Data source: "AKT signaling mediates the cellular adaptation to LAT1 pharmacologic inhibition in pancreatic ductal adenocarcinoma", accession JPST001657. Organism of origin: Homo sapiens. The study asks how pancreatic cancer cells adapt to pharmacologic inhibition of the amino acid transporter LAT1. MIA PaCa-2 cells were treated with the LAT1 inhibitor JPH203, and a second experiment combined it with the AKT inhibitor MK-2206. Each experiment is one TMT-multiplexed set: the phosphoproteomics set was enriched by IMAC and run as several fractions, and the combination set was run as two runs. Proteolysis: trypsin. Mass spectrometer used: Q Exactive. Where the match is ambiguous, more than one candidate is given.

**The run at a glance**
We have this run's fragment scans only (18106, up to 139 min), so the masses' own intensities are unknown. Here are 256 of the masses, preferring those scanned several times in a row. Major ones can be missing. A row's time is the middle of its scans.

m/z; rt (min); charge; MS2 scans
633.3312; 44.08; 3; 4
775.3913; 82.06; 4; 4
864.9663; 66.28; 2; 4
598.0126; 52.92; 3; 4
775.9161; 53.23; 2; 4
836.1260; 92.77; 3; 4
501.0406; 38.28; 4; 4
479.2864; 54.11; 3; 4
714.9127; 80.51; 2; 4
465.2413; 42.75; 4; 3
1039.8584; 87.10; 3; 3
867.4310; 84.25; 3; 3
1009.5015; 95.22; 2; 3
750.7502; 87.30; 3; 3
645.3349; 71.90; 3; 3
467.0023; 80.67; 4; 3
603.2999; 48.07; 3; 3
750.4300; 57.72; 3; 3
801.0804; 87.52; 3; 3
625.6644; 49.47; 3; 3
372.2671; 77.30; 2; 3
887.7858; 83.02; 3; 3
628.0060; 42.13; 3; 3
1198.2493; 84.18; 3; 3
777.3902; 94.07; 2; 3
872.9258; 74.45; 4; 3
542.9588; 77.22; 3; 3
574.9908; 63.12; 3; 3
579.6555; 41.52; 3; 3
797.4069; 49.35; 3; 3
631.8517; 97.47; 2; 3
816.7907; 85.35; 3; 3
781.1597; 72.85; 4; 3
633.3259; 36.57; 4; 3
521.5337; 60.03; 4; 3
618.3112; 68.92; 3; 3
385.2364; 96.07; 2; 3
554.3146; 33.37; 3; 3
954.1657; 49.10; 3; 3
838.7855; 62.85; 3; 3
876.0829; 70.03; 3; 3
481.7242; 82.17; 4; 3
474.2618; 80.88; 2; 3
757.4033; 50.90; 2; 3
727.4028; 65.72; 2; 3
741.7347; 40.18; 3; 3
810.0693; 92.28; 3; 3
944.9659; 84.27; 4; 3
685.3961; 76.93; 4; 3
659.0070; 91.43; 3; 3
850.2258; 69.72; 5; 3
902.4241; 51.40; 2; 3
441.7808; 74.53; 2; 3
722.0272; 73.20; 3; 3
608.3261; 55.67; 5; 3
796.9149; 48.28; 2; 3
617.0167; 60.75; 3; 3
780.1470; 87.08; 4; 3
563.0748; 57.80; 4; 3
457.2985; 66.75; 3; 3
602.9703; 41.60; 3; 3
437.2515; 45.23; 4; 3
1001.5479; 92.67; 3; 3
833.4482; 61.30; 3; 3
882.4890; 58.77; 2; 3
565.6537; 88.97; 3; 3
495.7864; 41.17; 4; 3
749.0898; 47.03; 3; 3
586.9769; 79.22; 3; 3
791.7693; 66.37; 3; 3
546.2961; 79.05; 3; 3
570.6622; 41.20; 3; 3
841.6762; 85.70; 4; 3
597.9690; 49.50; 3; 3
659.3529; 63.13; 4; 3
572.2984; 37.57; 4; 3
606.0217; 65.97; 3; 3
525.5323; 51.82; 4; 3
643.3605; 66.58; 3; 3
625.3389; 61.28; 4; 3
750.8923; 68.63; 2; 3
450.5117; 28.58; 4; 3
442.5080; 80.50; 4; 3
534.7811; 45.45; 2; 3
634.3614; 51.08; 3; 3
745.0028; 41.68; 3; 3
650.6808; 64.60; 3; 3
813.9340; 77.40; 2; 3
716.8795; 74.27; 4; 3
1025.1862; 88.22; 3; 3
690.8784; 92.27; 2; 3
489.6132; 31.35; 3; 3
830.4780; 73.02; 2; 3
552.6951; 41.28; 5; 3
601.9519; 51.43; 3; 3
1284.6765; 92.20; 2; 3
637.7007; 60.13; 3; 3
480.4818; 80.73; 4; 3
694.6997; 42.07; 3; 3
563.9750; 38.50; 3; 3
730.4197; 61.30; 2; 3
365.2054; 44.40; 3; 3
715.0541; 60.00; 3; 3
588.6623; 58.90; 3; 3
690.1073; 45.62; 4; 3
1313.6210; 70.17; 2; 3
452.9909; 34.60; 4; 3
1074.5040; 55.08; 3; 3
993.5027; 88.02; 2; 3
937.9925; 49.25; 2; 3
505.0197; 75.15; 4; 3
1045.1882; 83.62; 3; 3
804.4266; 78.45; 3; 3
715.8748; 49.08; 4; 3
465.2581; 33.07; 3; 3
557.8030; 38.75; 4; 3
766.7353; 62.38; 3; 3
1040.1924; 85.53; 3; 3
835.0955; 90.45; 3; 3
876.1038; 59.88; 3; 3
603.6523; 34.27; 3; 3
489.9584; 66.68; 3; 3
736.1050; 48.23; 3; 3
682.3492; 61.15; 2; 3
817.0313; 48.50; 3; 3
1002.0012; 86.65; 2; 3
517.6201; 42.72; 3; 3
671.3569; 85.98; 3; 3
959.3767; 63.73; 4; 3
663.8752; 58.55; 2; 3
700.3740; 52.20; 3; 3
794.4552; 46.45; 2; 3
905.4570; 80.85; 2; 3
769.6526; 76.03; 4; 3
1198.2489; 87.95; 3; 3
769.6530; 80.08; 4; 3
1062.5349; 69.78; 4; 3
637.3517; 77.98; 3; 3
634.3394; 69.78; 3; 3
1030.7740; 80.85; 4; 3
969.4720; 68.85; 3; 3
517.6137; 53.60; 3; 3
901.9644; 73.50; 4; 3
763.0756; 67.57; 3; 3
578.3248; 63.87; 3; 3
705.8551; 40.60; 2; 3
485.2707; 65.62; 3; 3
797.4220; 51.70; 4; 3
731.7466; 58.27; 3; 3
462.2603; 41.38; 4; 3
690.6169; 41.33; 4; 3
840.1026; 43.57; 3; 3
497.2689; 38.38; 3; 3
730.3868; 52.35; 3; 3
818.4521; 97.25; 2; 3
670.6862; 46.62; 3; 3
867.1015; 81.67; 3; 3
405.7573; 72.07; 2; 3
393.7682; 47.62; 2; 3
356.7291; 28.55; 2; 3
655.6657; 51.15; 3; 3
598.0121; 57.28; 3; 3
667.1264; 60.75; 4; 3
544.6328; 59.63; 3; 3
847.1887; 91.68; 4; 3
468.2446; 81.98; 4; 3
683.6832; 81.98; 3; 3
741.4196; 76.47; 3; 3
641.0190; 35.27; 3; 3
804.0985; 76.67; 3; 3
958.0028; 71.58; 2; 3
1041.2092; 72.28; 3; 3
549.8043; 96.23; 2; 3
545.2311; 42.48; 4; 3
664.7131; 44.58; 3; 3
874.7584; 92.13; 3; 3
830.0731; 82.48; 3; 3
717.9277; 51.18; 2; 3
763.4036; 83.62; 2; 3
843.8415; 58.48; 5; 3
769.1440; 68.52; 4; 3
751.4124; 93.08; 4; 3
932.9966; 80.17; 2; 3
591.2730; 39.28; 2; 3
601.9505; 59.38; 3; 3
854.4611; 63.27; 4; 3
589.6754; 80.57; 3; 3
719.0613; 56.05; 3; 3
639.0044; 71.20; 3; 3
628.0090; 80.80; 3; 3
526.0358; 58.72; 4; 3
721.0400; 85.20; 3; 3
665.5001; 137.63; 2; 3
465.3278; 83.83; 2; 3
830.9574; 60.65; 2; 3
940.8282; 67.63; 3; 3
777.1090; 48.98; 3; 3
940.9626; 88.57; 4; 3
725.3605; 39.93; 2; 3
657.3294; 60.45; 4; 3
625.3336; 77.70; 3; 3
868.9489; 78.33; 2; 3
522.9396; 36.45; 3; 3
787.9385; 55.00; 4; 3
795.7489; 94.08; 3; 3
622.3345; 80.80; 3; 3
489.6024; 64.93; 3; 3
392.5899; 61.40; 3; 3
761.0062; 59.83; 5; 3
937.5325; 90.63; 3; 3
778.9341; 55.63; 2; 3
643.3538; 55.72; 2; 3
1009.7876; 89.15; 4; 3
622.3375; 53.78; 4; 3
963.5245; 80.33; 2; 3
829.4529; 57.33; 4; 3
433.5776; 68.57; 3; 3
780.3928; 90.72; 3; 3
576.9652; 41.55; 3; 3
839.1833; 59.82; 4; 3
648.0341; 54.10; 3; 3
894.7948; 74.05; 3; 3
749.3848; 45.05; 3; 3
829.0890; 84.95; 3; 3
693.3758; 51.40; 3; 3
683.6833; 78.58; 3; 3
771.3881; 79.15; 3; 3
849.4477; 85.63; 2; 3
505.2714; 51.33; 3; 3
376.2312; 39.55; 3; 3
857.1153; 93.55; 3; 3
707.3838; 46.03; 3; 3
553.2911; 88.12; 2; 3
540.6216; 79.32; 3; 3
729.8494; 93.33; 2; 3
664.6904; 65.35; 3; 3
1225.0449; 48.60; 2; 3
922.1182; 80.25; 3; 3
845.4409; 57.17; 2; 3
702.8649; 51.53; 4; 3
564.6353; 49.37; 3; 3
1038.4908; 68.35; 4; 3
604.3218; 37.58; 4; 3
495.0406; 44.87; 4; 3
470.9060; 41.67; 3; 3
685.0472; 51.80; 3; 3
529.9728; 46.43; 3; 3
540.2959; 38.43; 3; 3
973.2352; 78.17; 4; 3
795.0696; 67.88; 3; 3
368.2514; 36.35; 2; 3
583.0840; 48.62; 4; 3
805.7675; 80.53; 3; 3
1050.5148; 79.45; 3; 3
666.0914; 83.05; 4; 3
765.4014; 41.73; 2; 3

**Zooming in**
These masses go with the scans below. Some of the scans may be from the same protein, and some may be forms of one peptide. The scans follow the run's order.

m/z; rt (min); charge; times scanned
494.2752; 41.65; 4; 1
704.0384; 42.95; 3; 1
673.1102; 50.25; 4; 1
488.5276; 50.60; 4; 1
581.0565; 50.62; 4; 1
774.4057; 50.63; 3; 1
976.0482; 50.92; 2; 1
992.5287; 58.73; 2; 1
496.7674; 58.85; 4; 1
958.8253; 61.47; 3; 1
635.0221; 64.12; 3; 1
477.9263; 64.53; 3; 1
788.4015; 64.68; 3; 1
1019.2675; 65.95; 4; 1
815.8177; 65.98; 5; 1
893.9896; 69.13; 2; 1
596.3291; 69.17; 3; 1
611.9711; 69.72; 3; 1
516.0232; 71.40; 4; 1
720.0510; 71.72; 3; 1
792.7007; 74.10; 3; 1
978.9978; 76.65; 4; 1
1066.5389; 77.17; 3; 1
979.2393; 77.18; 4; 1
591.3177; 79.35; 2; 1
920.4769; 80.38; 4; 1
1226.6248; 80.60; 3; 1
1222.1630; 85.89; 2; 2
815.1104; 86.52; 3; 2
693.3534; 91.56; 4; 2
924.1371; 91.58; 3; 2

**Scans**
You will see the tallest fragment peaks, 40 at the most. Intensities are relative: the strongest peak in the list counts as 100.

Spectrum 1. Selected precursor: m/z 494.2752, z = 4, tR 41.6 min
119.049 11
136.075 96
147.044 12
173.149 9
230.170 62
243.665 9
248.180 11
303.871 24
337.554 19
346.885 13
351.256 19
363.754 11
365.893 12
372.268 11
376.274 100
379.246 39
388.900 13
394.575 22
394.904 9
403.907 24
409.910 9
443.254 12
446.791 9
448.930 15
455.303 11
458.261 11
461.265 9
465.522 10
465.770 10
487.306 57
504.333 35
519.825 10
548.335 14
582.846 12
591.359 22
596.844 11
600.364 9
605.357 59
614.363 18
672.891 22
Putative peptide: (+229.16)-K(+229.16)RPS(+79.97)EGNYQK(+229.16)
Probability: 98%
Runners-up: n/a
Peak identities: imm. Y = 136.075; cleaved tag = 230.170; b2-NH3 2+ = 363.754; b2 2+ = 372.268; y1 = 376.274; b4-H3PO4 2+ = 455.303; y2-NH3 = 487.306; y2 = 504.333; b5-H3PO4 2+ = 519.825; b6-H3PO4 2+ = 548.335; b7-H3PO4 2+ = 605.357

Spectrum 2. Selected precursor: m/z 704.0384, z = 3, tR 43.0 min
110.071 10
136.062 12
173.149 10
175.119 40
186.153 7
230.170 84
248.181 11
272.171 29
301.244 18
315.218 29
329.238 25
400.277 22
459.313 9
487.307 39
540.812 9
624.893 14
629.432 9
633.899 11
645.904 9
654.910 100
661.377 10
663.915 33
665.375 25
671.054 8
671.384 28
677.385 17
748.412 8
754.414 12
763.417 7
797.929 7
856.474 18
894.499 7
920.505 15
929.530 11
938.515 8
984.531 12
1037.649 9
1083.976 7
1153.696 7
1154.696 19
Putative peptide: (+229.16)-VASPSQGQVGSSS(+79.97)PK(+229.16)R
Probability: 75%
Runners-up: (+229.16)-VASPSQGQVGS(+79.97)SSPK(+229.16)R, 15%; (+229.16)-VASPSQGQVGSS(+79.97)SPK(+229.16)R, 10%
The site of the modification is ambiguous.
Peak identities, assuming the first: y1 = 175.119; cleaved tag = 230.170; a1 = 301.244; y3 2+ = 315.218; b1 = 329.238; b2 = 400.277; a3 = 459.313; b3 = 487.307; y3 = 629.432; b5 = 671.384; y13-H3PO4 2+ = 763.417; b7 = 856.474; y7-H3PO4 = 929.530; b8 = 984.531

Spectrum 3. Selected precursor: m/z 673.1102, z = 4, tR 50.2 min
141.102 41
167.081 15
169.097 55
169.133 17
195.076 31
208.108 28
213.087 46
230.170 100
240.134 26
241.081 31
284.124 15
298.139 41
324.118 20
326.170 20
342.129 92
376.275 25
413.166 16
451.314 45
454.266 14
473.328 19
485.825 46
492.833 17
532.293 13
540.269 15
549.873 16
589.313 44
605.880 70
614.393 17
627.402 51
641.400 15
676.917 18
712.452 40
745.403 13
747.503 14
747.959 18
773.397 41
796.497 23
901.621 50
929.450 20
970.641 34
Putative peptide: (+229.16)-QSSGPSSS(+79.97)PAAAAAPEK(+229.16)PGPK(+229.16)
Probability: 80%
Runners-up: (+229.16)-QSSGPSS(+79.97)SPAAAAAPEK(+229.16)PGPK(+229.16), 15%
The site of the modification is ambiguous.
Peak identities, assuming the first: cleaved tag = 230.170; int. PAA = 240.134; int. APE = 298.139; y1 = 376.275; y2 = 473.328; y5 2+ = 492.833; b3 = 532.293; b4 = 589.313; y7 2+ = 605.880; y4 = 627.402; y8 2+ = 641.400; y9 2+ = 676.917; a6 = 745.403; y11 2+ = 747.959; b6 = 773.397; b8-H3PO4 = 929.450

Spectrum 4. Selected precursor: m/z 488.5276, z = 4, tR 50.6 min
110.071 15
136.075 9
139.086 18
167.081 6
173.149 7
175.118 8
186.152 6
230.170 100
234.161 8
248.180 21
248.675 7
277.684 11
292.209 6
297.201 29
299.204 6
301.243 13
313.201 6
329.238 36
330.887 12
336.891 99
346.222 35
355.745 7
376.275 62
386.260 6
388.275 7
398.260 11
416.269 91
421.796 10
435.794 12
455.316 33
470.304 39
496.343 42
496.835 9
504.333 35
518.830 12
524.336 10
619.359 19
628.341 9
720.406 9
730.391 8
Putative peptide: (+229.16)-VSPK(+229.16)S(+79.97)PPTDQK(+229.16)
Probability: 98%
Runners-up: n/a
Peak identities: cleaved tag = 230.170; a1 = 301.243; b1 = 329.238; y1 = 376.275; a2 = 388.275; b2-H2O = 398.260; b2 = 416.269; b4 2+ = 435.794; b5-H3PO4 2+ = 470.304; y2 = 504.333; b6-H3PO4 2+ = 518.830; y3 = 619.359; y4 = 720.406

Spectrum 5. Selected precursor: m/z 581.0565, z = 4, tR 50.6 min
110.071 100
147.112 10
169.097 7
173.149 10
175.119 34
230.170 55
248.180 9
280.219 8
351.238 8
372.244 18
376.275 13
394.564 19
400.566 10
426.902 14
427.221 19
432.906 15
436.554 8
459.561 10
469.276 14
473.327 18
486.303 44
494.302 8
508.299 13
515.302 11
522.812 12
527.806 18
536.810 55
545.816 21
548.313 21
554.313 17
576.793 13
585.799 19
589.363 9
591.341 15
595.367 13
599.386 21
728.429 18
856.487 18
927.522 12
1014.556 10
Putative peptide: (+229.16)-K(+229.16)NS(+79.97)TGSGHSAQELPTIR
Probability: 35%
Runners-up: (+229.16)-K(+229.16)NST(+79.97)GSGHSAQELPTIR, 35%; (+229.16)-K(+229.16)NSTGS(+79.97)GHSAQELPTIR, 30%
The site of the modification is ambiguous.
Peak identities, assuming the first: imm. H = 110.071; y1 = 175.119; cleaved tag = 230.170; b2 2+ = 351.238; b8 3+ = 436.554; y4-NH3 = 469.276; y4 = 486.303; b6-H3PO4 2+ = 508.299; b7-H3PO4 2+ = 536.810; parent-NH3 4+ = 576.793; b7 2+ = 585.799; y5 = 599.386; y6 = 728.429; y7 = 856.487; y8 = 927.522; y9 = 1014.556

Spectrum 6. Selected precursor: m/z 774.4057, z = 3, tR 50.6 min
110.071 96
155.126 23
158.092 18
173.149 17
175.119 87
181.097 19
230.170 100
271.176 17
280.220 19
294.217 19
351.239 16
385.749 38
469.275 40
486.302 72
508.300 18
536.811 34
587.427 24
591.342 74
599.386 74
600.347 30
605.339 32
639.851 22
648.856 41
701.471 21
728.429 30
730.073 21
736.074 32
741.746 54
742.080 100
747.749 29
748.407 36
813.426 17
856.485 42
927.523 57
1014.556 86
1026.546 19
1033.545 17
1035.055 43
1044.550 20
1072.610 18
Putative peptide: (+229.16)-K(+229.16)NS(+79.97)TGSGHSAQELPTIR
Probability: 90%
Runners-up: n/a
Peak identities: imm. H = 110.071; y1-NH3 = 158.092; y1 = 175.119; cleaved tag = 230.170; y2-NH3 = 271.176; b1 2+ = 294.217; b2 2+ = 351.239; b3-H3PO4 2+ = 385.749; y4-NH3 = 469.275; y4 = 486.302; b6-H3PO4 2+ = 508.300; b7-H3PO4 2+ = 536.811; b1 = 587.427; y5 = 599.386; b8-H3PO4 2+ = 605.339; b9-H3PO4 2+ = 648.856; b2 = 701.471; y6 = 728.429; parent-H3PO4 3+ = 741.746; parent-H3PO4 3+ iso1 = 742.080; b11-H3PO4 2+ = 748.407; y7 = 856.485; y8 = 927.523; y9 = 1014.556; b5 = 1026.546; b7-H3PO4 = 1072.610

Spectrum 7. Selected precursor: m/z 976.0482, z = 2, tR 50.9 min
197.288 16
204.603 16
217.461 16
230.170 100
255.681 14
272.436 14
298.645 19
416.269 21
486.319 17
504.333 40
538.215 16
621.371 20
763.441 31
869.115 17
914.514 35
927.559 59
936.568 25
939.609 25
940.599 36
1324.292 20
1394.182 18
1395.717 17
Putative peptide: (+229.16)-VSPK(+229.16)S(+79.97)PPTDQK(+229.16)
Probability: 90%
Runners-up: n/a
Peak identities: cleaved tag = 230.170; b2 = 416.269; y2 = 504.333; y6 = 914.514; b5-H3PO4 = 939.609

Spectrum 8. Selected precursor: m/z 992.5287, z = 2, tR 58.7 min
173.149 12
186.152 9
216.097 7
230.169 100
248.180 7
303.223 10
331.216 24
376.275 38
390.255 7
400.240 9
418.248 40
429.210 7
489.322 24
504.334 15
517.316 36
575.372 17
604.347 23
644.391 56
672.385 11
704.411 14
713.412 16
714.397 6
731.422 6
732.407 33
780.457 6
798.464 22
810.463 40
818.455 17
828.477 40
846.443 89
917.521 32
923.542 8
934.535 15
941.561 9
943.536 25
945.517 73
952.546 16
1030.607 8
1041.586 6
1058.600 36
Putative peptide: (+229.16)-TSVSQNVIPSS(+79.97)AQK(+229.16)
Probability: 90%
Runners-up: (+229.16)-TSVSQNVIPS(+79.97)SAQK(+229.16), 10%
The site of the modification is ambiguous.
Peak identities, assuming the first: int. SQ = 216.097; cleaved tag = 230.169; a1 = 303.223; b1 = 331.216; y1 = 376.275; a2 = 390.255; b2-H2O = 400.240; b2 = 418.248; int. VSQN = 429.210; a3 = 489.322; y2 = 504.334; b3 = 517.316; y3 = 575.372; b4 = 604.347; y4-H3PO4 = 644.391; a5 = 704.411; b5-H2O = 714.397; y5-H3PO4 = 731.422; b5 = 732.407; a6 = 818.455; y6-H3PO4 = 828.477; b6 = 846.443; a7 = 917.521; y7-H3PO4 = 941.561; parent-H3PO4 2+ = 943.536; b7 = 945.517; a8 = 1030.607; b8 = 1058.600

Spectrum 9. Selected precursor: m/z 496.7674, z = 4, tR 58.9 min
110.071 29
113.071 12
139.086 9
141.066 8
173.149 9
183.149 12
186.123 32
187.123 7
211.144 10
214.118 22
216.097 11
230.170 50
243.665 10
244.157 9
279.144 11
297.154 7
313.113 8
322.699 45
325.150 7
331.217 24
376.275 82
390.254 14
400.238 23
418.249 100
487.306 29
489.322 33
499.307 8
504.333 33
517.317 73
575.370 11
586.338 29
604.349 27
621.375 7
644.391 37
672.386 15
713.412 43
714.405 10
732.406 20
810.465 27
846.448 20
Same neutral mass as scan 8, at another charge and at about the same time. The peaks in common include scan 8's b2, b3, b4, b5, b6, y1, y2 and y3.
Putative peptide: (+229.16)-TSVSQNVIPSS(+79.97)AQK(+229.16)
Probability: 90%
Runners-up: (+229.16)-TSVSQNVIPS(+79.97)SAQK(+229.16), 5%
The site of the modification is ambiguous.
Peak identities, assuming the first: int. IP-CO = 183.149; int. NV-CO = 186.123; int. IP = 211.144; int. NV = 214.118; int. SQ = 216.097; cleaved tag = 230.170; y2-NH3 2+ = 244.157; y4-H3PO4 2+ = 322.699; b1 = 331.217; y1 = 376.275; a2 = 390.254; b2-H2O = 400.238; b2 = 418.249; y2-NH3 = 487.306; a3 = 489.322; b3-H2O = 499.307; y2 = 504.333; b3 = 517.317; y3 = 575.370; b4-H2O = 586.338; b4 = 604.349; y4-H3PO4 = 644.391; b5 = 732.406; b6 = 846.448

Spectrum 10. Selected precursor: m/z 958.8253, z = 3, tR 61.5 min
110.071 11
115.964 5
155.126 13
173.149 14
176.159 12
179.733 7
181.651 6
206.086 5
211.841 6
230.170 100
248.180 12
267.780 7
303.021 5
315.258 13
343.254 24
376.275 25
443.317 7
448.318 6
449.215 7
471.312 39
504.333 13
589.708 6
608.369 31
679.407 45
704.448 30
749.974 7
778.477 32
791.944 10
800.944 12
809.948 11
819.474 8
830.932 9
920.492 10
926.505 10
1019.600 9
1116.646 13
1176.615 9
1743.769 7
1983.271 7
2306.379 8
Putative peptide: (+229.16)-LQHAVPADDGTTRS(+79.97)PSIDSIQK(+229.16)
Probability: 75%
Runners-up: (+229.16)-LQHAVPADDGT(+79.97)TRSPSIDSIQK(+229.16), 10%; (+229.16)-LQHAVPADDGTT(+79.97)RSPSIDSIQK(+229.16), 5%
The site of the modification is ambiguous.
Peak identities, assuming the first: imm. H = 110.071; cleaved tag = 230.170; a1 = 315.258; b1 = 343.254; y1 = 376.275; a2 = 443.317; b2 = 471.312; y2 = 504.333; b3 = 608.369; b4 = 679.407; y4 = 704.448; b5 = 778.477; y13-H3PO4 2+ = 800.944; y5 = 819.474; b14-H3PO4 2+ = 830.932; y7 = 1019.600; y8 = 1116.646; b9 = 1176.615

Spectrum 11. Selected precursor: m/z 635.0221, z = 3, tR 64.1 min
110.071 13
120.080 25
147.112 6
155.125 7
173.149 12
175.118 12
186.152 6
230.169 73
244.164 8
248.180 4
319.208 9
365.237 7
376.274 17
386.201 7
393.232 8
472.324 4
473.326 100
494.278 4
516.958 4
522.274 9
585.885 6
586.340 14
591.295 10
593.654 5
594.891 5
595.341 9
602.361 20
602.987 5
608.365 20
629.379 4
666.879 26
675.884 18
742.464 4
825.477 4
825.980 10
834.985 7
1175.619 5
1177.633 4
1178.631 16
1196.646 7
Putative peptide: (+229.16)-YES(+79.97)LK(+229.16)GVDPK(+229.16)
Probability: 99%
Runners-up: n/a
Peak identities: cleaved tag = 230.169; a1 = 365.237; y1 = 376.274; b1 = 393.232; y2 = 473.326; a2 = 494.278; b2 = 522.274; b3-H3PO4 = 591.295; parent-H3PO4 3+ = 602.361; int. K(+229.16)GVD = 629.379; b8-H3PO4 2+ = 666.879

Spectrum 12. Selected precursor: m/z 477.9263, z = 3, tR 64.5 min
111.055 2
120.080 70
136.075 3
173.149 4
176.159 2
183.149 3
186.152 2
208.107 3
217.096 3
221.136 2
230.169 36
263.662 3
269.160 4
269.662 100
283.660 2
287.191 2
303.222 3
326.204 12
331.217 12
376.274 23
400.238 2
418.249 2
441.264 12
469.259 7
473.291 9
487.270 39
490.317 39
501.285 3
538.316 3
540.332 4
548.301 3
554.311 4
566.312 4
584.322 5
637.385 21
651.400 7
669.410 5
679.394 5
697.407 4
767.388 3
Putative peptide: (+229.16)-TSS(+79.97)PLFNK(+229.16)
Probability: 98%
Runners-up: n/a
Peak identities: imm. F = 120.080; cleaved tag = 230.169; a1 = 303.222; b1 = 331.217; y1 = 376.274; b2-H2O = 400.238; b2 = 418.249; y2-NH3 = 473.291; b3-H3PO4 = 487.270; y2 = 490.317; b4-H3PO4 = 584.322; y3 = 637.385; b5-H3PO4 = 697.407

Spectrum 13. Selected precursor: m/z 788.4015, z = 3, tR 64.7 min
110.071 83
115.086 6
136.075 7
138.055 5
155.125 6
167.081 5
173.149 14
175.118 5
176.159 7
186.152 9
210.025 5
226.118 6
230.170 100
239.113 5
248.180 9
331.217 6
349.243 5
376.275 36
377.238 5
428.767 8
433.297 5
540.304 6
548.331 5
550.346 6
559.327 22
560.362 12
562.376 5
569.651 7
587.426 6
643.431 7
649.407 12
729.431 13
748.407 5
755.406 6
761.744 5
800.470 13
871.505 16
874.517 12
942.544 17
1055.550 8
Putative peptide: (+229.16)-FYETK(+229.16)EESYS(+79.97)PSK(+229.16) selected as M+1
Probability: 20%
Runners-up: (+229.16)-FYETK(+229.16)EESY(+79.97)SPSK(+229.16) selected as M+1, 5%; (+229.16)-FYETK(+229.16)EES(+79.97)YSPSK(+229.16) selected as M+1, 5%
The site of the modification is ambiguous.
Peak identities, assuming the first: imm. Y = 136.075; cleaved tag = 230.170; a1 = 349.243; y1 = 376.275; b1 = 377.238; b2 = 540.304; y3 = 560.362; parent-H3PO4 3+ = 755.406

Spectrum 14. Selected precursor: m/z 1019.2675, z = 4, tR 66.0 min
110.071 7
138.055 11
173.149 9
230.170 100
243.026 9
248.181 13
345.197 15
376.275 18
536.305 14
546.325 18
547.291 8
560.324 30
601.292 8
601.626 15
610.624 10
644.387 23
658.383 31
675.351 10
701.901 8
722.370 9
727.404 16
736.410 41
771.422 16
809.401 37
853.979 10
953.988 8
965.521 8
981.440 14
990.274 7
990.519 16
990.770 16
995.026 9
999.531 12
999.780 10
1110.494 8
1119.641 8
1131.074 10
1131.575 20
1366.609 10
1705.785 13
Putative peptide: (+229.16)-DTTQSK(+229.16)PVSS(+79.97)PFPTK(+229.16)PLEGQAEGDSGEC(+57.02)K(+229.16)
Probability: 98%
Runners-up: n/a
Peak identities: cleaved tag = 230.170; b1 = 345.197; y1 = 376.275; y2 = 536.305; b3 = 547.291; b6 2+ = 560.324; b8 2+ = 658.383; b4 = 675.351; b9 2+ = 701.901; y4 = 722.370; b10-H3PO4 2+ = 736.410; y5 = 809.401; y8 = 1110.494; b6 = 1119.641; y17 2+ = 1131.074; y17 2+ iso1 = 1131.575; y11 = 1366.609; y14 = 1705.785

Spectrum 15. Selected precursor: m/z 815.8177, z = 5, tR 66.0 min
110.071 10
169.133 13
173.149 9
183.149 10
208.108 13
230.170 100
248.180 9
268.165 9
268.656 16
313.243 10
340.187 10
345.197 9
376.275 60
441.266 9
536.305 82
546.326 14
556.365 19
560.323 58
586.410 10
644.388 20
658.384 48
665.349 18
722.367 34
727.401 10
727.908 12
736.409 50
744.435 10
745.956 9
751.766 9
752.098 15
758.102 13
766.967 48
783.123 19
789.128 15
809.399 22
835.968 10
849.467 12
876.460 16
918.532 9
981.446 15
Putative peptide: (+229.16)-DTTQSK(+229.16)PVSS(+79.97)PFPTK(+229.16)PLEGQAEGDSGEC(+57.02)K(+229.16) selected as M+1
Probability: 75%
Runners-up: (+229.16)-DTTQSK(+229.16)PVS(+79.97)SPFPTK(+229.16)PLEGQAEGDSGEC(+57.02)K(+229.16) selected as M+1, 10%
The site of the modification is ambiguous.
Peak identities, assuming the first: cleaved tag = 230.170; y2 2+ = 268.656; int. PLE = 340.187; b1 = 345.197; y1 = 376.275; y2 = 536.305; int. PTK(+229.16) = 556.365; b6 2+ = 560.323; b8 2+ = 658.384; y3 = 665.349; y4 = 722.367; b10-H3PO4 2+ = 736.409; y5 = 809.399; y7 = 981.446

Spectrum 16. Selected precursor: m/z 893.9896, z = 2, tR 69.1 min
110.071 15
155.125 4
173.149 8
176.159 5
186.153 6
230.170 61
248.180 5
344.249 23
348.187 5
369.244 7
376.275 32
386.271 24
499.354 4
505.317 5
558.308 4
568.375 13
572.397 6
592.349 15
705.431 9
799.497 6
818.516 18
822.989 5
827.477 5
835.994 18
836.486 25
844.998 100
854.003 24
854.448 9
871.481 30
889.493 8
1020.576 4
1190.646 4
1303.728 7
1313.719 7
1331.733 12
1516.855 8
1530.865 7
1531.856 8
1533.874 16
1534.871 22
Putative peptide: (+229.16)-RIS(+79.97)TSDILSEK(+229.16)
Probability: 55%
Runners-up: (+229.16)-RIST(+79.97)SDILSEK(+229.16), 35%; (+229.16)-RISTS(+79.97)DILSEK(+229.16), 5%
The site of the modification is ambiguous.
Peak identities, assuming the first: cleaved tag = 230.170; y1 = 376.275; b1 = 386.271; b2 = 499.354; y2 = 505.317; b3-H3PO4 = 568.375; y3 = 592.349; y4 = 705.431; y5 = 818.516; parent-H3PO4 2+ = 844.998; b6-H3PO4 = 871.481; y7 = 1020.576; y9-H3PO4 = 1190.646; y10-H3PO4 = 1303.728; b10-H3PO4 = 1313.719

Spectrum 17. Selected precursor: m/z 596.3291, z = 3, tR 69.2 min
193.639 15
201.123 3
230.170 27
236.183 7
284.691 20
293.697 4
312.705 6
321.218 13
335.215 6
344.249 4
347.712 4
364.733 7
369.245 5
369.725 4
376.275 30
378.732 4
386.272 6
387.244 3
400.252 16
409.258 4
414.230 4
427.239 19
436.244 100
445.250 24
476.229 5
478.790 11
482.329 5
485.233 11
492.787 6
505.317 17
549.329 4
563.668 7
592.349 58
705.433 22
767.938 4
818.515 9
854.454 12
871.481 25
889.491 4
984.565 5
Putative peptide: (+229.16)-RIS(+79.97)TSDILSEK(+229.16)
Probability: 70%
Runners-up: (+229.16)-RIST(+79.97)SDILSEK(+229.16), 25%
The site of the modification is ambiguous.
Peak identities, assuming the first: b1 2+ = 193.639; int. LS = 201.123; cleaved tag = 230.170; b3-H3PO4 2+ = 284.691; b4-H3PO4 2+ = 335.215; y1 = 376.275; b5-H3PO4 2+ = 378.732; b1 = 386.272; b6-H3PO4 2+ = 436.244; b6-H2O 2+ = 476.229; b2-NH3 = 482.329; b6 2+ = 485.233; b7-H3PO4 2+ = 492.787; y2 = 505.317; b8-H3PO4 2+ = 549.329; parent-H3PO4 3+ = 563.668; y3 = 592.349; y4 = 705.433; y5 = 818.515; b6-H3PO4 = 871.481; b7-H3PO4 = 984.565

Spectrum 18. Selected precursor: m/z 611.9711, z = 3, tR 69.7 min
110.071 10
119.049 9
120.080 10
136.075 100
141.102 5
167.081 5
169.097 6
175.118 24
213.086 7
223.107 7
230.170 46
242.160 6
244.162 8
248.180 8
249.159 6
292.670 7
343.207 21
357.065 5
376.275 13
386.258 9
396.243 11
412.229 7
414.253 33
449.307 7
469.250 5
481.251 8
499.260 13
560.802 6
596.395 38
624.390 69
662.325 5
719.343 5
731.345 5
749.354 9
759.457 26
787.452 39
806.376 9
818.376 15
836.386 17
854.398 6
Putative peptide: (+229.16)-PSPIYISSYSS(+79.97)PAR
Probability: 85%
Runners-up: n/a
Peak identities: imm. Y = 136.075; int. PA-CO = 141.102; int. PA = 169.097; y1 = 175.118; cleaved tag = 230.170; y3 = 343.207; a2 = 386.258; b2-H2O = 396.243; y4-H3PO4 = 412.229; b2 = 414.253; y5-H3PO4 = 499.260; a4 = 596.395; b4 = 624.390; y6-H3PO4 = 662.325; y7-H3PO4 = 749.354; a5 = 759.457; b5 = 787.452; y8-H3PO4 = 836.386

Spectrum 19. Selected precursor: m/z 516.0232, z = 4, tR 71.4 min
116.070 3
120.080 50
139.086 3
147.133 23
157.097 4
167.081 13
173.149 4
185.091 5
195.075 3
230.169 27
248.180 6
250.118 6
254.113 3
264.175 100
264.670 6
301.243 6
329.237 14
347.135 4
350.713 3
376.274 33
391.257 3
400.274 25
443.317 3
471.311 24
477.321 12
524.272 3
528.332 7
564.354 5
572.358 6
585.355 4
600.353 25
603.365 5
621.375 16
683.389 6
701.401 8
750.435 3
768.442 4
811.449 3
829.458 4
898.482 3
Putative peptide: (+229.16)-VAAETQS(+79.97)PSLFGSTK(+229.16)
Probability: 85%
Runners-up: (+229.16)-VAAETQSPS(+79.97)LFGSTK(+229.16), 15%
The site of the modification is ambiguous.
Peak identities, assuming the first: imm. F = 120.080; int. PS-CO = 157.097; int. PS-H2O = 167.081; int. PS = 185.091; cleaved tag = 230.169; a1 = 301.243; b1 = 329.237; y1 = 376.274; b2 = 400.274; a3 = 443.317; b3 = 471.311; y2 = 477.321; y3 = 564.354; a4 = 572.358; b4 = 600.353; y4-H2O = 603.365; y4 = 621.375; b5-H2O = 683.389; b5 = 701.401; y5-H2O = 750.435; y5 = 768.442; b6-H2O = 811.449; b6 = 829.458; b7-H3PO4 = 898.482

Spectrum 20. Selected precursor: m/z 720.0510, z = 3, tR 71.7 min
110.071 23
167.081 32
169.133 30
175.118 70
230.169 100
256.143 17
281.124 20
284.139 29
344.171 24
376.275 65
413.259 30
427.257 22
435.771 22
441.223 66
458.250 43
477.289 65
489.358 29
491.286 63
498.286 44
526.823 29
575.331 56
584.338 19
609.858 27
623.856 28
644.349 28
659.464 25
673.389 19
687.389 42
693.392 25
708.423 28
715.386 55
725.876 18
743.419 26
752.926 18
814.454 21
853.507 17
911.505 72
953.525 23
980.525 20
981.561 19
Putative peptide: (+229.16)-ERPLQQVS(+79.97)PVASVPWR
Probability: 99%
Runners-up: n/a
Peak identities: y1 = 175.118; cleaved tag = 230.169; int. PW-CO = 256.143; int. PW = 284.139; y2-NH3 = 344.171; b5 2+ = 427.257; y3-NH3 = 441.223; y3 = 458.250; b6 2+ = 491.286; b2-NH3 = 498.286; b8-H3PO4 2+ = 575.331; b9-H3PO4 2+ = 623.856; y5 = 644.349; b10-H3PO4 2+ = 673.389; parent-H3PO4 3+ = 687.389; b4-NH3 = 708.423; y6 = 715.386; y7 = 814.454; b5 = 853.507; y8 = 911.505; y9-H3PO4 = 980.525; b6 = 981.561

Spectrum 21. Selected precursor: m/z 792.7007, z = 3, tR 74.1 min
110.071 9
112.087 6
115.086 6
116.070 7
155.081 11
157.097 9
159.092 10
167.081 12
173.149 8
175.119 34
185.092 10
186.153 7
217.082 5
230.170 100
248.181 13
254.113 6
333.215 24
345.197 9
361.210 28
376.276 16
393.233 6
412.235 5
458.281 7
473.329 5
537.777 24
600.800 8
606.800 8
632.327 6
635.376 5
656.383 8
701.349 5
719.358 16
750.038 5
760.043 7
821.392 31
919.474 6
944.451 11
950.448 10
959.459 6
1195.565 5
Putative peptide: (+229.16)-MPSSSLSESS(+79.97)PRPSFWER
Probability: 75%
Runners-up: (+229.16)-MPSSSLSES(+79.97)SPRPSFWER, 15%
The site of the modification is ambiguous.
Peak identities, assuming the first: imm. R-NH3 = 112.087; imm. W = 159.092; y1 = 175.119; cleaved tag = 230.170; a1 = 333.215; b1 = 361.210; y8 2+ = 537.777; b4 = 632.327; b5-H2O = 701.349; b5 = 719.358; parent-H3PO4 3+ = 760.043; y6 = 821.392; b7 = 919.474; y17-H3PO4 2+ = 959.459

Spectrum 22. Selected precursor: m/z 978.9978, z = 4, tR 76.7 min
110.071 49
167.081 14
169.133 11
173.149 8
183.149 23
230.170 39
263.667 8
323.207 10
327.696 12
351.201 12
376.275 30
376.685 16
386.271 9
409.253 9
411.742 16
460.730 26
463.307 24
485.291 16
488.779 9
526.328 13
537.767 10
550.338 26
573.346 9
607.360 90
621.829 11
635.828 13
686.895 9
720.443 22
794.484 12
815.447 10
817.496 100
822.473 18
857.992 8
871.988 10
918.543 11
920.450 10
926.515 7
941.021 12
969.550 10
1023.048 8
Putative peptide: (+229.16)-RAS(+79.97)AGPAPGPVVTAEGLHPSLPS(+79.97)PTGNSTPLGSSK(+229.16)
Probability: 45%
Runners-up: (+229.16)-RAS(+79.97)AGPAPGPVVTAEGLHPS(+79.97)LPSPTGNSTPLGSSK(+229.16), 15%; (+229.16)-RAS(+79.97)AGPAPGPVVTAEGLHPSLPSPTGNS(+79.97)TPLGSSK(+229.16), 15%; (+229.16)-RAS(+79.97)AGPAPGPVVTAEGLHPSLPSPT(+79.97)GNSTPLGSSK(+229.16), 10%
The site of the modification is ambiguous.
Peak identities, assuming the first: imm. H = 110.071; cleaved tag = 230.170; b3-H3PO4 2+ = 263.667; b5-H3PO4 2+ = 327.696; int. PGPV = 351.201; y1 = 376.275; b5 2+ = 376.685; b1 = 386.271; y6 2+ = 409.253; b7-H3PO4 2+ = 411.742; b7 2+ = 460.730; y2 = 463.307; b9-H3PO4 2+ = 488.779; b3-H3PO4 = 526.328; b9 2+ = 537.767; y3 = 550.338; y4 = 607.360; b11 2+ = 635.828; b13-H3PO4 2+ = 686.895; y5 = 720.443; b16-H3PO4 2+ = 815.447; y6 = 817.496; b7-H3PO4 = 822.473; b17-H3PO4 2+ = 871.988; y7 = 918.543; b7 = 920.450

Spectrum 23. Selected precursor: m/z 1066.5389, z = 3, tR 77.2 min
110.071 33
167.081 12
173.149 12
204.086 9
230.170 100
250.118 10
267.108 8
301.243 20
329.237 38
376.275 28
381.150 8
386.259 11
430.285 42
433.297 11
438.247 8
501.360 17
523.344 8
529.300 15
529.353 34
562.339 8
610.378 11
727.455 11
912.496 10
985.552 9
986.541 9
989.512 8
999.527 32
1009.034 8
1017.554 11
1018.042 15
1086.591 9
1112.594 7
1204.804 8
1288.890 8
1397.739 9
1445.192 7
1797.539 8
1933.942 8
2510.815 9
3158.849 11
Putative peptide: (+229.16)-VTVPTSGNTIES(+79.97)PLHENISNSTSFK(+229.16)
Probability: 98%
Runners-up: n/a
Peak identities: imm. H = 110.071; cleaved tag = 230.170; int. HE = 267.108; a1 = 301.243; b1 = 329.237; y1 = 376.275; int. HEN = 381.150; b2 = 430.285; a3 = 501.360; y2 = 523.344; b3 = 529.353; y3 = 610.378; b5 = 727.455; y6 = 912.496; b8 = 985.552; y7 = 999.527; b9 = 1086.591; b12-H3PO4 = 1397.739

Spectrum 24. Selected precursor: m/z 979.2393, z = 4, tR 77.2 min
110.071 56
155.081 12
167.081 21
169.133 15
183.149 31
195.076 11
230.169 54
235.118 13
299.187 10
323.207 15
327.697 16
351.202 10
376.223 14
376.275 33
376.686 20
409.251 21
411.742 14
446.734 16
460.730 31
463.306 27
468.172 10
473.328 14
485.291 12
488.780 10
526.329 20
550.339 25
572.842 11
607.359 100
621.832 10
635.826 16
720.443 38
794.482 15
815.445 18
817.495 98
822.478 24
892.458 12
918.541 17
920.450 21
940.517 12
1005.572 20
Putative peptide: (+229.16)-RAS(+79.97)AGPAPGPVVTAEGLHPSLPS(+79.97)PTGNSTPLGSSK(+229.16) selected as M+1
Probability: 55%
Runners-up: (+229.16)-RAS(+79.97)AGPAPGPVVTAEGLHPS(+79.97)LPSPTGNSTPLGSSK(+229.16) selected as M+1, 15%; (+229.16)-RAS(+79.97)AGPAPGPVVTAEGLHPSLPSPT(+79.97)GN(+0.98)STPLGSSK(+229.16), 10%; (+229.16)-RAS(+79.97)AGPAPGPVVTAEGLHPSLPSPT(+79.97)GNSTPLGSSK(+229.16) selected as M+1, 10%
Peak identities, assuming the first: imm. H = 110.071; int. GP = 155.081; cleaved tag = 230.169; int. HP = 235.118; b4-H3PO4 2+ = 299.187; b5-H3PO4 2+ = 327.697; int. PGPV = 351.202; b6-H3PO4 2+ = 376.223; y1 = 376.275; b5 2+ = 376.686; y6 2+ = 409.251; b7-H3PO4 2+ = 411.742; b7 2+ = 460.730; y2 = 463.306; b9-H3PO4 2+ = 488.780; b3-H3PO4 = 526.329; y3 = 550.339; y4 = 607.359; b11 2+ = 635.826; y5 = 720.443; b16-H3PO4 2+ = 815.445; y6 = 817.495; b7-H3PO4 = 822.478; a7 = 892.458; y7 = 918.541; b7 = 920.450; b18-H3PO4 2+ = 940.517; y8 = 1005.572

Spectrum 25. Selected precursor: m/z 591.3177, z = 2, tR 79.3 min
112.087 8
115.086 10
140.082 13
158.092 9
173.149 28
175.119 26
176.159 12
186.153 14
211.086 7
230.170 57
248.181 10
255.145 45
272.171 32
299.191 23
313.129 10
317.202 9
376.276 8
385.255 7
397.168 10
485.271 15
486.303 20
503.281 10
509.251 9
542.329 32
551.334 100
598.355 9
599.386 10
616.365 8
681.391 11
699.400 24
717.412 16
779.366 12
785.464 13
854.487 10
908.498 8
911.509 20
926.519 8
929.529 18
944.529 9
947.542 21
Putative peptide: (+229.16)-S(+79.97)WITIPR
Probability: 99%
Runners-up: n/a
Peak identities: imm. R-NH3 = 112.087; y1-NH3 = 158.092; y1 = 175.119; cleaved tag = 230.170; y2-NH3 = 255.145; y2 = 272.171; y3 = 385.255; b1 = 397.168; b2-H3PO4 = 485.271; y4 = 486.303; parent-H3PO4 2+ = 542.329; b3-H3PO4 = 598.355; y5 = 599.386; b4-H3PO4 = 699.400; b4-H2O = 779.366; y6 = 785.464

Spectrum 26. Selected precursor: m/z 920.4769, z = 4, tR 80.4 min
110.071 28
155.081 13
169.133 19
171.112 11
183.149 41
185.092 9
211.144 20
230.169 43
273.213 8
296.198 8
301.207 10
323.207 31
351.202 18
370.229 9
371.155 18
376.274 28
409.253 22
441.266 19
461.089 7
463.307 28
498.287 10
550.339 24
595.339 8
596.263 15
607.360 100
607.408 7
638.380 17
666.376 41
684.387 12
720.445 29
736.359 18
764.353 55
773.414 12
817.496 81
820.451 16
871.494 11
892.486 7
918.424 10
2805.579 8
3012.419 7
Putative peptide: (+229.16)-AS(+79.97)AGPAPGPVVTAEGLHPSLPSPTGNSTPLGSSK(+229.16) selected as M+2
Probability: 55%
Runners-up: (+229.16)-AS(+79.97)AGPAPGPVVTAEGLHPSLPSPTGN(+0.98)STPLGSSK(+229.16) selected as M+1, 35%
The 1 Da shift has two readings: isotope or deamidation.
Peak identities, assuming the first: imm. H = 110.071; int. GP = 155.081; int. GL = 171.112; int. LP-CO = 183.149; int. PS = 185.092; int. LP = 211.144; cleaved tag = 230.169; a1 = 273.213; int. PVV = 296.198; b1 = 301.207; int. PGPV = 351.202; b2-H3PO4 = 370.229; y1 = 376.274; y6 2+ = 409.253; b3-H3PO4 = 441.266; y2 = 463.307; b4-H3PO4 = 498.287; y3 = 550.339; b5-H3PO4 = 595.339; b4 = 596.263; y4 = 607.360; b6-H3PO4 = 666.376; y5 = 720.445; a6 = 736.359; b6 = 764.353; y6 = 817.496; b8-H3PO4 = 820.451; b8 = 918.424

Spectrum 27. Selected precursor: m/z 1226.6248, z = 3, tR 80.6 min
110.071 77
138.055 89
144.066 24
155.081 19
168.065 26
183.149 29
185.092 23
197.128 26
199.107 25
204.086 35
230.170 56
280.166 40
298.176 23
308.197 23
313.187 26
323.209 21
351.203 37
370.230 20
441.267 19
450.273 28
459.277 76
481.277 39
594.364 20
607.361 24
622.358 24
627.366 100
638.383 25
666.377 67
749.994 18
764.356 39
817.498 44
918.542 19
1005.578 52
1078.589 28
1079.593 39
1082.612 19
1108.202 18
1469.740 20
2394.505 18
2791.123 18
Putative peptide: (+229.16)-AS(+79.97)AGPAPGPVVTAEGLHPSLPSPTGNSTPLGSSK(+229.16) selected as M+1
Probability: 60%
Runners-up: n/a
Peak identities: imm. H = 110.071; cleaved tag = 230.170; int. PSL-H2O = 280.166; int. PSL = 298.176; int. PGPV = 351.203; b2-H3PO4 = 370.230; b3-H3PO4 = 441.267; int. PGPVV = 450.273; y4 = 607.361; b6-H3PO4 = 666.377; b6 = 764.356; y6 = 817.498; y7 = 918.542; y8 = 1005.578

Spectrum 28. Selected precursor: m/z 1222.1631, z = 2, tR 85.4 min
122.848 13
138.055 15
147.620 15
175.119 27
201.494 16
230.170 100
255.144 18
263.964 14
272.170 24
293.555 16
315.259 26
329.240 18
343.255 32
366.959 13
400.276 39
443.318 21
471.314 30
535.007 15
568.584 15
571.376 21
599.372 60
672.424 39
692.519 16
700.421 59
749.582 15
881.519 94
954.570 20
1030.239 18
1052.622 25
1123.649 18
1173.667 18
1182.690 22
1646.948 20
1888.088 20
Putative peptide: (+229.16)-LGAQTPVGVST(+79.97)LEPGQTLLPR
Probability: 70%
Runners-up: (+229.16)-LGAQTPVGVS(+79.97)TLEPGQTLLPR, 30%
The site of the modification is ambiguous.
Peak identities, assuming the first: y1 = 175.119; cleaved tag = 230.170; y2-NH3 = 255.144; y2 = 272.170; a1 = 315.259; b1 = 343.255; b2 = 400.276; a3 = 443.318; b3 = 471.314; a4 = 571.376; b4 = 599.372; a5 = 672.424; b5 = 700.421; y8 = 881.519; b9 = 1052.622; y10 = 1123.649

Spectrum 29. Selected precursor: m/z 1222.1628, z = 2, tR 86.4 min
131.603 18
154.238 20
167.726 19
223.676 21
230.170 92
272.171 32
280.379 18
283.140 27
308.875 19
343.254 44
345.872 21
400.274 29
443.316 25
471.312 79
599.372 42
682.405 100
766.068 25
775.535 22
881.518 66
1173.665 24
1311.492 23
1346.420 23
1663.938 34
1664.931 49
Putative peptide: (+229.16)-LGAQT(+79.97)PVGVSTLEPGQTLLPR
Probability: 90%
Runners-up: n/a
Peak identities: cleaved tag = 230.170; y2 = 272.171; int. PGQ = 283.140; b1 = 343.254; b2 = 400.274; a3 = 443.316; b3 = 471.312; b4 = 599.372; b5-H3PO4 = 682.405; y8 = 881.518; y16 = 1663.938; y16 iso1 = 1664.931

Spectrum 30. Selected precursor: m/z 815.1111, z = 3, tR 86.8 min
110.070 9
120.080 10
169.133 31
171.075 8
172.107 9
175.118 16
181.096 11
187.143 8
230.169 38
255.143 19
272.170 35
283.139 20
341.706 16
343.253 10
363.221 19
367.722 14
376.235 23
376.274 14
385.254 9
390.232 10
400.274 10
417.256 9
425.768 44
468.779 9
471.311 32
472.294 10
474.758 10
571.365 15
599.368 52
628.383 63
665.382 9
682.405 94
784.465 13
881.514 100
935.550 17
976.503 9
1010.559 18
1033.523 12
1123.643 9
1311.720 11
The same neutral mass as scan 29, at another charge and at about the same time. Recurring here: that scan's b1, b2, b3, b4, y2 and y8.
Putative peptide: (+229.16)-LGAQT(+79.97)PVGVSTLEPGQTLLPR
Probability: 99%
Runners-up: n/a
Peak identities: y1 = 175.118; cleaved tag = 230.169; y2-NH3 = 255.143; y2 = 272.170; int. PGQ = 283.139; b1 = 343.253; y3 = 385.254; b2 = 400.274; b3 = 471.311; b4 = 599.368; b5-H3PO4 = 682.405; y7 = 784.465; y8 = 881.514; b8-H3PO4 = 935.550; b7 = 976.503; y9 = 1010.559; b8 = 1033.523; y10 = 1123.643; y12 = 1311.720

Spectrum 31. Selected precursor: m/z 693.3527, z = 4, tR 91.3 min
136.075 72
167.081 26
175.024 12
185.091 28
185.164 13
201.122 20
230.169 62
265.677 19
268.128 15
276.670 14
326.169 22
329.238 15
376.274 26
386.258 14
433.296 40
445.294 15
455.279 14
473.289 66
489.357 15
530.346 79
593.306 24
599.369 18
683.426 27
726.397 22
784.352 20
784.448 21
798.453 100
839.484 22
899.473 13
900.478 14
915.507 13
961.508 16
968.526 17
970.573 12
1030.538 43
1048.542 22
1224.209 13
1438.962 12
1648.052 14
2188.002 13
Putative peptide: (+229.16)-VGSPLDYSLVDLPSTNGQS(+79.97)PGK(+229.16) selected as M+1
Probability: 95%
Runners-up: n/a
Peak identities: imm. Y = 136.075; int. SP-H2O = 167.081; int. SP = 185.091; int. SL = 201.122; cleaved tag = 230.169; y3 2+ = 265.677; int. PLD = 326.169; b1 = 329.238; y1 = 376.274; b2 = 386.258; y2 = 433.296; a3 = 445.294; b3-H2O = 455.279; b3 = 473.289; y3 = 530.346; y4-H3PO4 = 599.369; b5 = 683.426; y6-H3PO4 = 784.448; b6 = 798.453; b7 = 961.508; b8-H2O = 1030.538; b8 = 1048.542

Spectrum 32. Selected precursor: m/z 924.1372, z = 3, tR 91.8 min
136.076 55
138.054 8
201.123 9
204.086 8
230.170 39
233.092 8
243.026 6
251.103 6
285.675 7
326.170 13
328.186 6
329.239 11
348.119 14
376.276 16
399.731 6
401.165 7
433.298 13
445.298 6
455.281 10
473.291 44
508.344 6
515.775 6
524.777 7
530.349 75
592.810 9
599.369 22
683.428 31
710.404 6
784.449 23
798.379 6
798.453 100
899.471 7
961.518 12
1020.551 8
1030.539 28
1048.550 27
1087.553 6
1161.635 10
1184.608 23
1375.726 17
Putative peptide: (+229.16)-VGSPLDYSLVDLPS(+79.97)TN(+0.98)GQSPGK(+229.16)
Probability: 65%
Runners-up: (+229.16)-VGSPLDYSLVDLPSTNGQS(+79.97)PGK(+229.16) selected as M+1, 25%
Peak identities, assuming the first: imm. Y = 136.076; int. SL = 201.123; cleaved tag = 230.170; int. YS-H2O = 233.092; int. YS = 251.103; int. PLD = 326.170; int. LVD = 328.186; b1 = 329.239; y1 = 376.276; y2 = 433.298; a3 = 445.298; b3-H2O = 455.281; b3 = 473.291; y3 = 530.349; y10-H3PO4 2+ = 592.810; y4-H2O = 599.369; b5 = 683.428; y6-H2O = 784.449; b6 = 798.453; y7-H2O = 899.471; b7 = 961.518; a8 = 1020.551; b8-H2O = 1030.539; b8 = 1048.550; y9-H3PO4 = 1087.553; b9 = 1161.635; y10-H3PO4 = 1184.608; b11 = 1375.726

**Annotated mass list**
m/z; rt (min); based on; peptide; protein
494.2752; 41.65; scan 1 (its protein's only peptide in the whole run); (+229.16)-K(+229.16)RPS(+79.97)EGNYQK(+229.16); FBXW11 (rests on one peptide)
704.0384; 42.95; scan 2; (+229.16)-VASPSQGQVGSSS(+79.97)PK(+229.16)R (site uncertain); PKP4
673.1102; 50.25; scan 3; (+229.16)-QSSGPSSS(+79.97)PAAAAAPEK(+229.16)PGPK(+229.16) (site uncertain); CLIP2
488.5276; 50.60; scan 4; (+229.16)-VSPK(+229.16)S(+79.97)PPTDQK(+229.16); KIAA1671
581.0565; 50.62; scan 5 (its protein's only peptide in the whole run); (+229.16)-K(+229.16)NS(+79.97)TGSGHSAQELPTIR (site uncertain); URI1 (rests on one peptide)
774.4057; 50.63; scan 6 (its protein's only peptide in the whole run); (+229.16)-K(+229.16)NS(+79.97)TGSGHSAQELPTIR; URI1 (rests on one peptide)
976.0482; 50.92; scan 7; (+229.16)-VSPK(+229.16)S(+79.97)PPTDQK(+229.16); KIAA1671
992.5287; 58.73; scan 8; (+229.16)-TSVSQNVIPSS(+79.97)AQK(+229.16) (site uncertain); CENPC
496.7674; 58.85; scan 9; (+229.16)-TSVSQNVIPSS(+79.97)AQK(+229.16) (site uncertain); CENPC
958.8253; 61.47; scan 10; (+229.16)-LQHAVPADDGTTRS(+79.97)PSIDSIQK(+229.16) (site uncertain); PKP4
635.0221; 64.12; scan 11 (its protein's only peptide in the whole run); (+229.16)-YES(+79.97)LK(+229.16)GVDPK(+229.16); RPL29 (rests on one peptide)
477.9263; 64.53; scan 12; (+229.16)-TSS(+79.97)PLFNK(+229.16); KIAA1671
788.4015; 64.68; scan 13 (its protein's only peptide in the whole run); (+229.16)-FYETK(+229.16)EESYS(+79.97)PSK(+229.16) selected as M+1 (only a guess); RSF1, if the peptide is right (rests on one peptide)
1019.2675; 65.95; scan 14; (+229.16)-DTTQSK(+229.16)PVSS(+79.97)PFPTK(+229.16)PLEGQAEGDSGEC(+57.02)K(+229.16); NUP50
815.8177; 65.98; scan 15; (+229.16)-DTTQSK(+229.16)PVSS(+79.97)PFPTK(+229.16)PLEGQAEGDSGEC(+57.02)K(+229.16) selected as M+1 (site uncertain); NUP50
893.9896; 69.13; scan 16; (+229.16)-RIS(+79.97)TSDILSEK(+229.16) (site uncertain); ZFC3H1
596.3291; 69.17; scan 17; (+229.16)-RIS(+79.97)TSDILSEK(+229.16) (site uncertain); ZFC3H1
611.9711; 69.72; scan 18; (+229.16)-PSPIYISSYSS(+79.97)PAR; PKP4
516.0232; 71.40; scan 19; (+229.16)-VAAETQS(+79.97)PSLFGSTK(+229.16) (site uncertain); NUP50
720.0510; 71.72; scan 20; (+229.16)-ERPLQQVS(+79.97)PVASVPWR; KIAA1671
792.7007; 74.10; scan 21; (+229.16)-MPSSSLSESS(+79.97)PRPSFWER (site uncertain); ZFC3H1
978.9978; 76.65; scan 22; (+229.16)-RAS(+79.97)AGPAPGPVVTAEGLHPSLPS(+79.97)PTGNSTPLGSSK(+229.16) (site uncertain); TBC1D10B
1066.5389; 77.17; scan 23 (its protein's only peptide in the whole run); (+229.16)-VTVPTSGNTIES(+79.97)PLHENISNSTSFK(+229.16); AGGF1 (rests on one peptide)
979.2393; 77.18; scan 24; (+229.16)-RAS(+79.97)AGPAPGPVVTAEGLHPSLPS(+79.97)PTGNSTPLGSSK(+229.16) selected as M+1 (modification uncertain); TBC1D10B
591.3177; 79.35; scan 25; (+229.16)-S(+79.97)WITIPR; CENPC
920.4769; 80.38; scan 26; (+229.16)-AS(+79.97)AGPAPGPVVTAEGLHPSLPSPTGNSTPLGSSK(+229.16) selected as M+2 (uncertain); TBC1D10B
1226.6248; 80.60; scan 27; (+229.16)-AS(+79.97)AGPAPGPVVTAEGLHPSLPSPTGNSTPLGSSK(+229.16) selected as M+1 (uncertain); TBC1D10B, if the peptide is right
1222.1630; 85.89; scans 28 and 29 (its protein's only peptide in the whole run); (+229.16)-LGAQT(+79.97)PVGVSTLEPGQTLLPR; FARP2 (rests on one peptide)
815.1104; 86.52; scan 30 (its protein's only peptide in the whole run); (+229.16)-LGAQT(+79.97)PVGVSTLEPGQTLLPR; FARP2 (rests on one peptide)
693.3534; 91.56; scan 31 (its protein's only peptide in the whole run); (+229.16)-VGSPLDYSLVDLPSTNGQS(+79.97)PGK(+229.16) selected as M+1; RSF1 (rests on one peptide)
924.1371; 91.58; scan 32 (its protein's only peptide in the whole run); (+229.16)-VGSPLDYSLVDLPS(+79.97)TN(+0.98)GQSPGK(+229.16) (modification uncertain); RSF1 (rests on one peptide)

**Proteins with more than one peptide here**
- Scans 2, 10 and 18: 3 peptides of Plakophilin-4 (PKP4, Q99569). These scans cover residues 325-340, 497-518 and 1090-1103 of its 1192 residues.
- Scans 4, 7, 12 and 20: 3 peptides of Uncharacterized protein KIAA1671 (KIAA1671, Q9BY89). These scans cover residues 126-133, 1362-1372 and 1481-1496 of its 1806 residues.
- Scans 8, 9 and 25: 2 peptides of Centromere protein C (CENPC, Q03188). These scans cover residues 167-180 and 316-322 of its 943 residues.
- Scans 14, 15 and 19: 2 peptides of Nuclear pore complex protein Nup50 (NUP50, Q9UKX7). These scans cover residues 215-229 and 306-334 of its 468 residues.
- Scans 16, 17 and 21: 2 peptides of Zinc finger C3H1 domain-containing protein (ZFC3H1, O60293). These scans cover residues 119-136 and 350-360 of its 1989 residues.
- Scans 22, 24 and 26: 2 peptides of TBC1 domain family member 10B (TBC1D10B, Q4KMP7). These scans cover residues 685-719 of its 808 residues. Scan 27 may belong here too.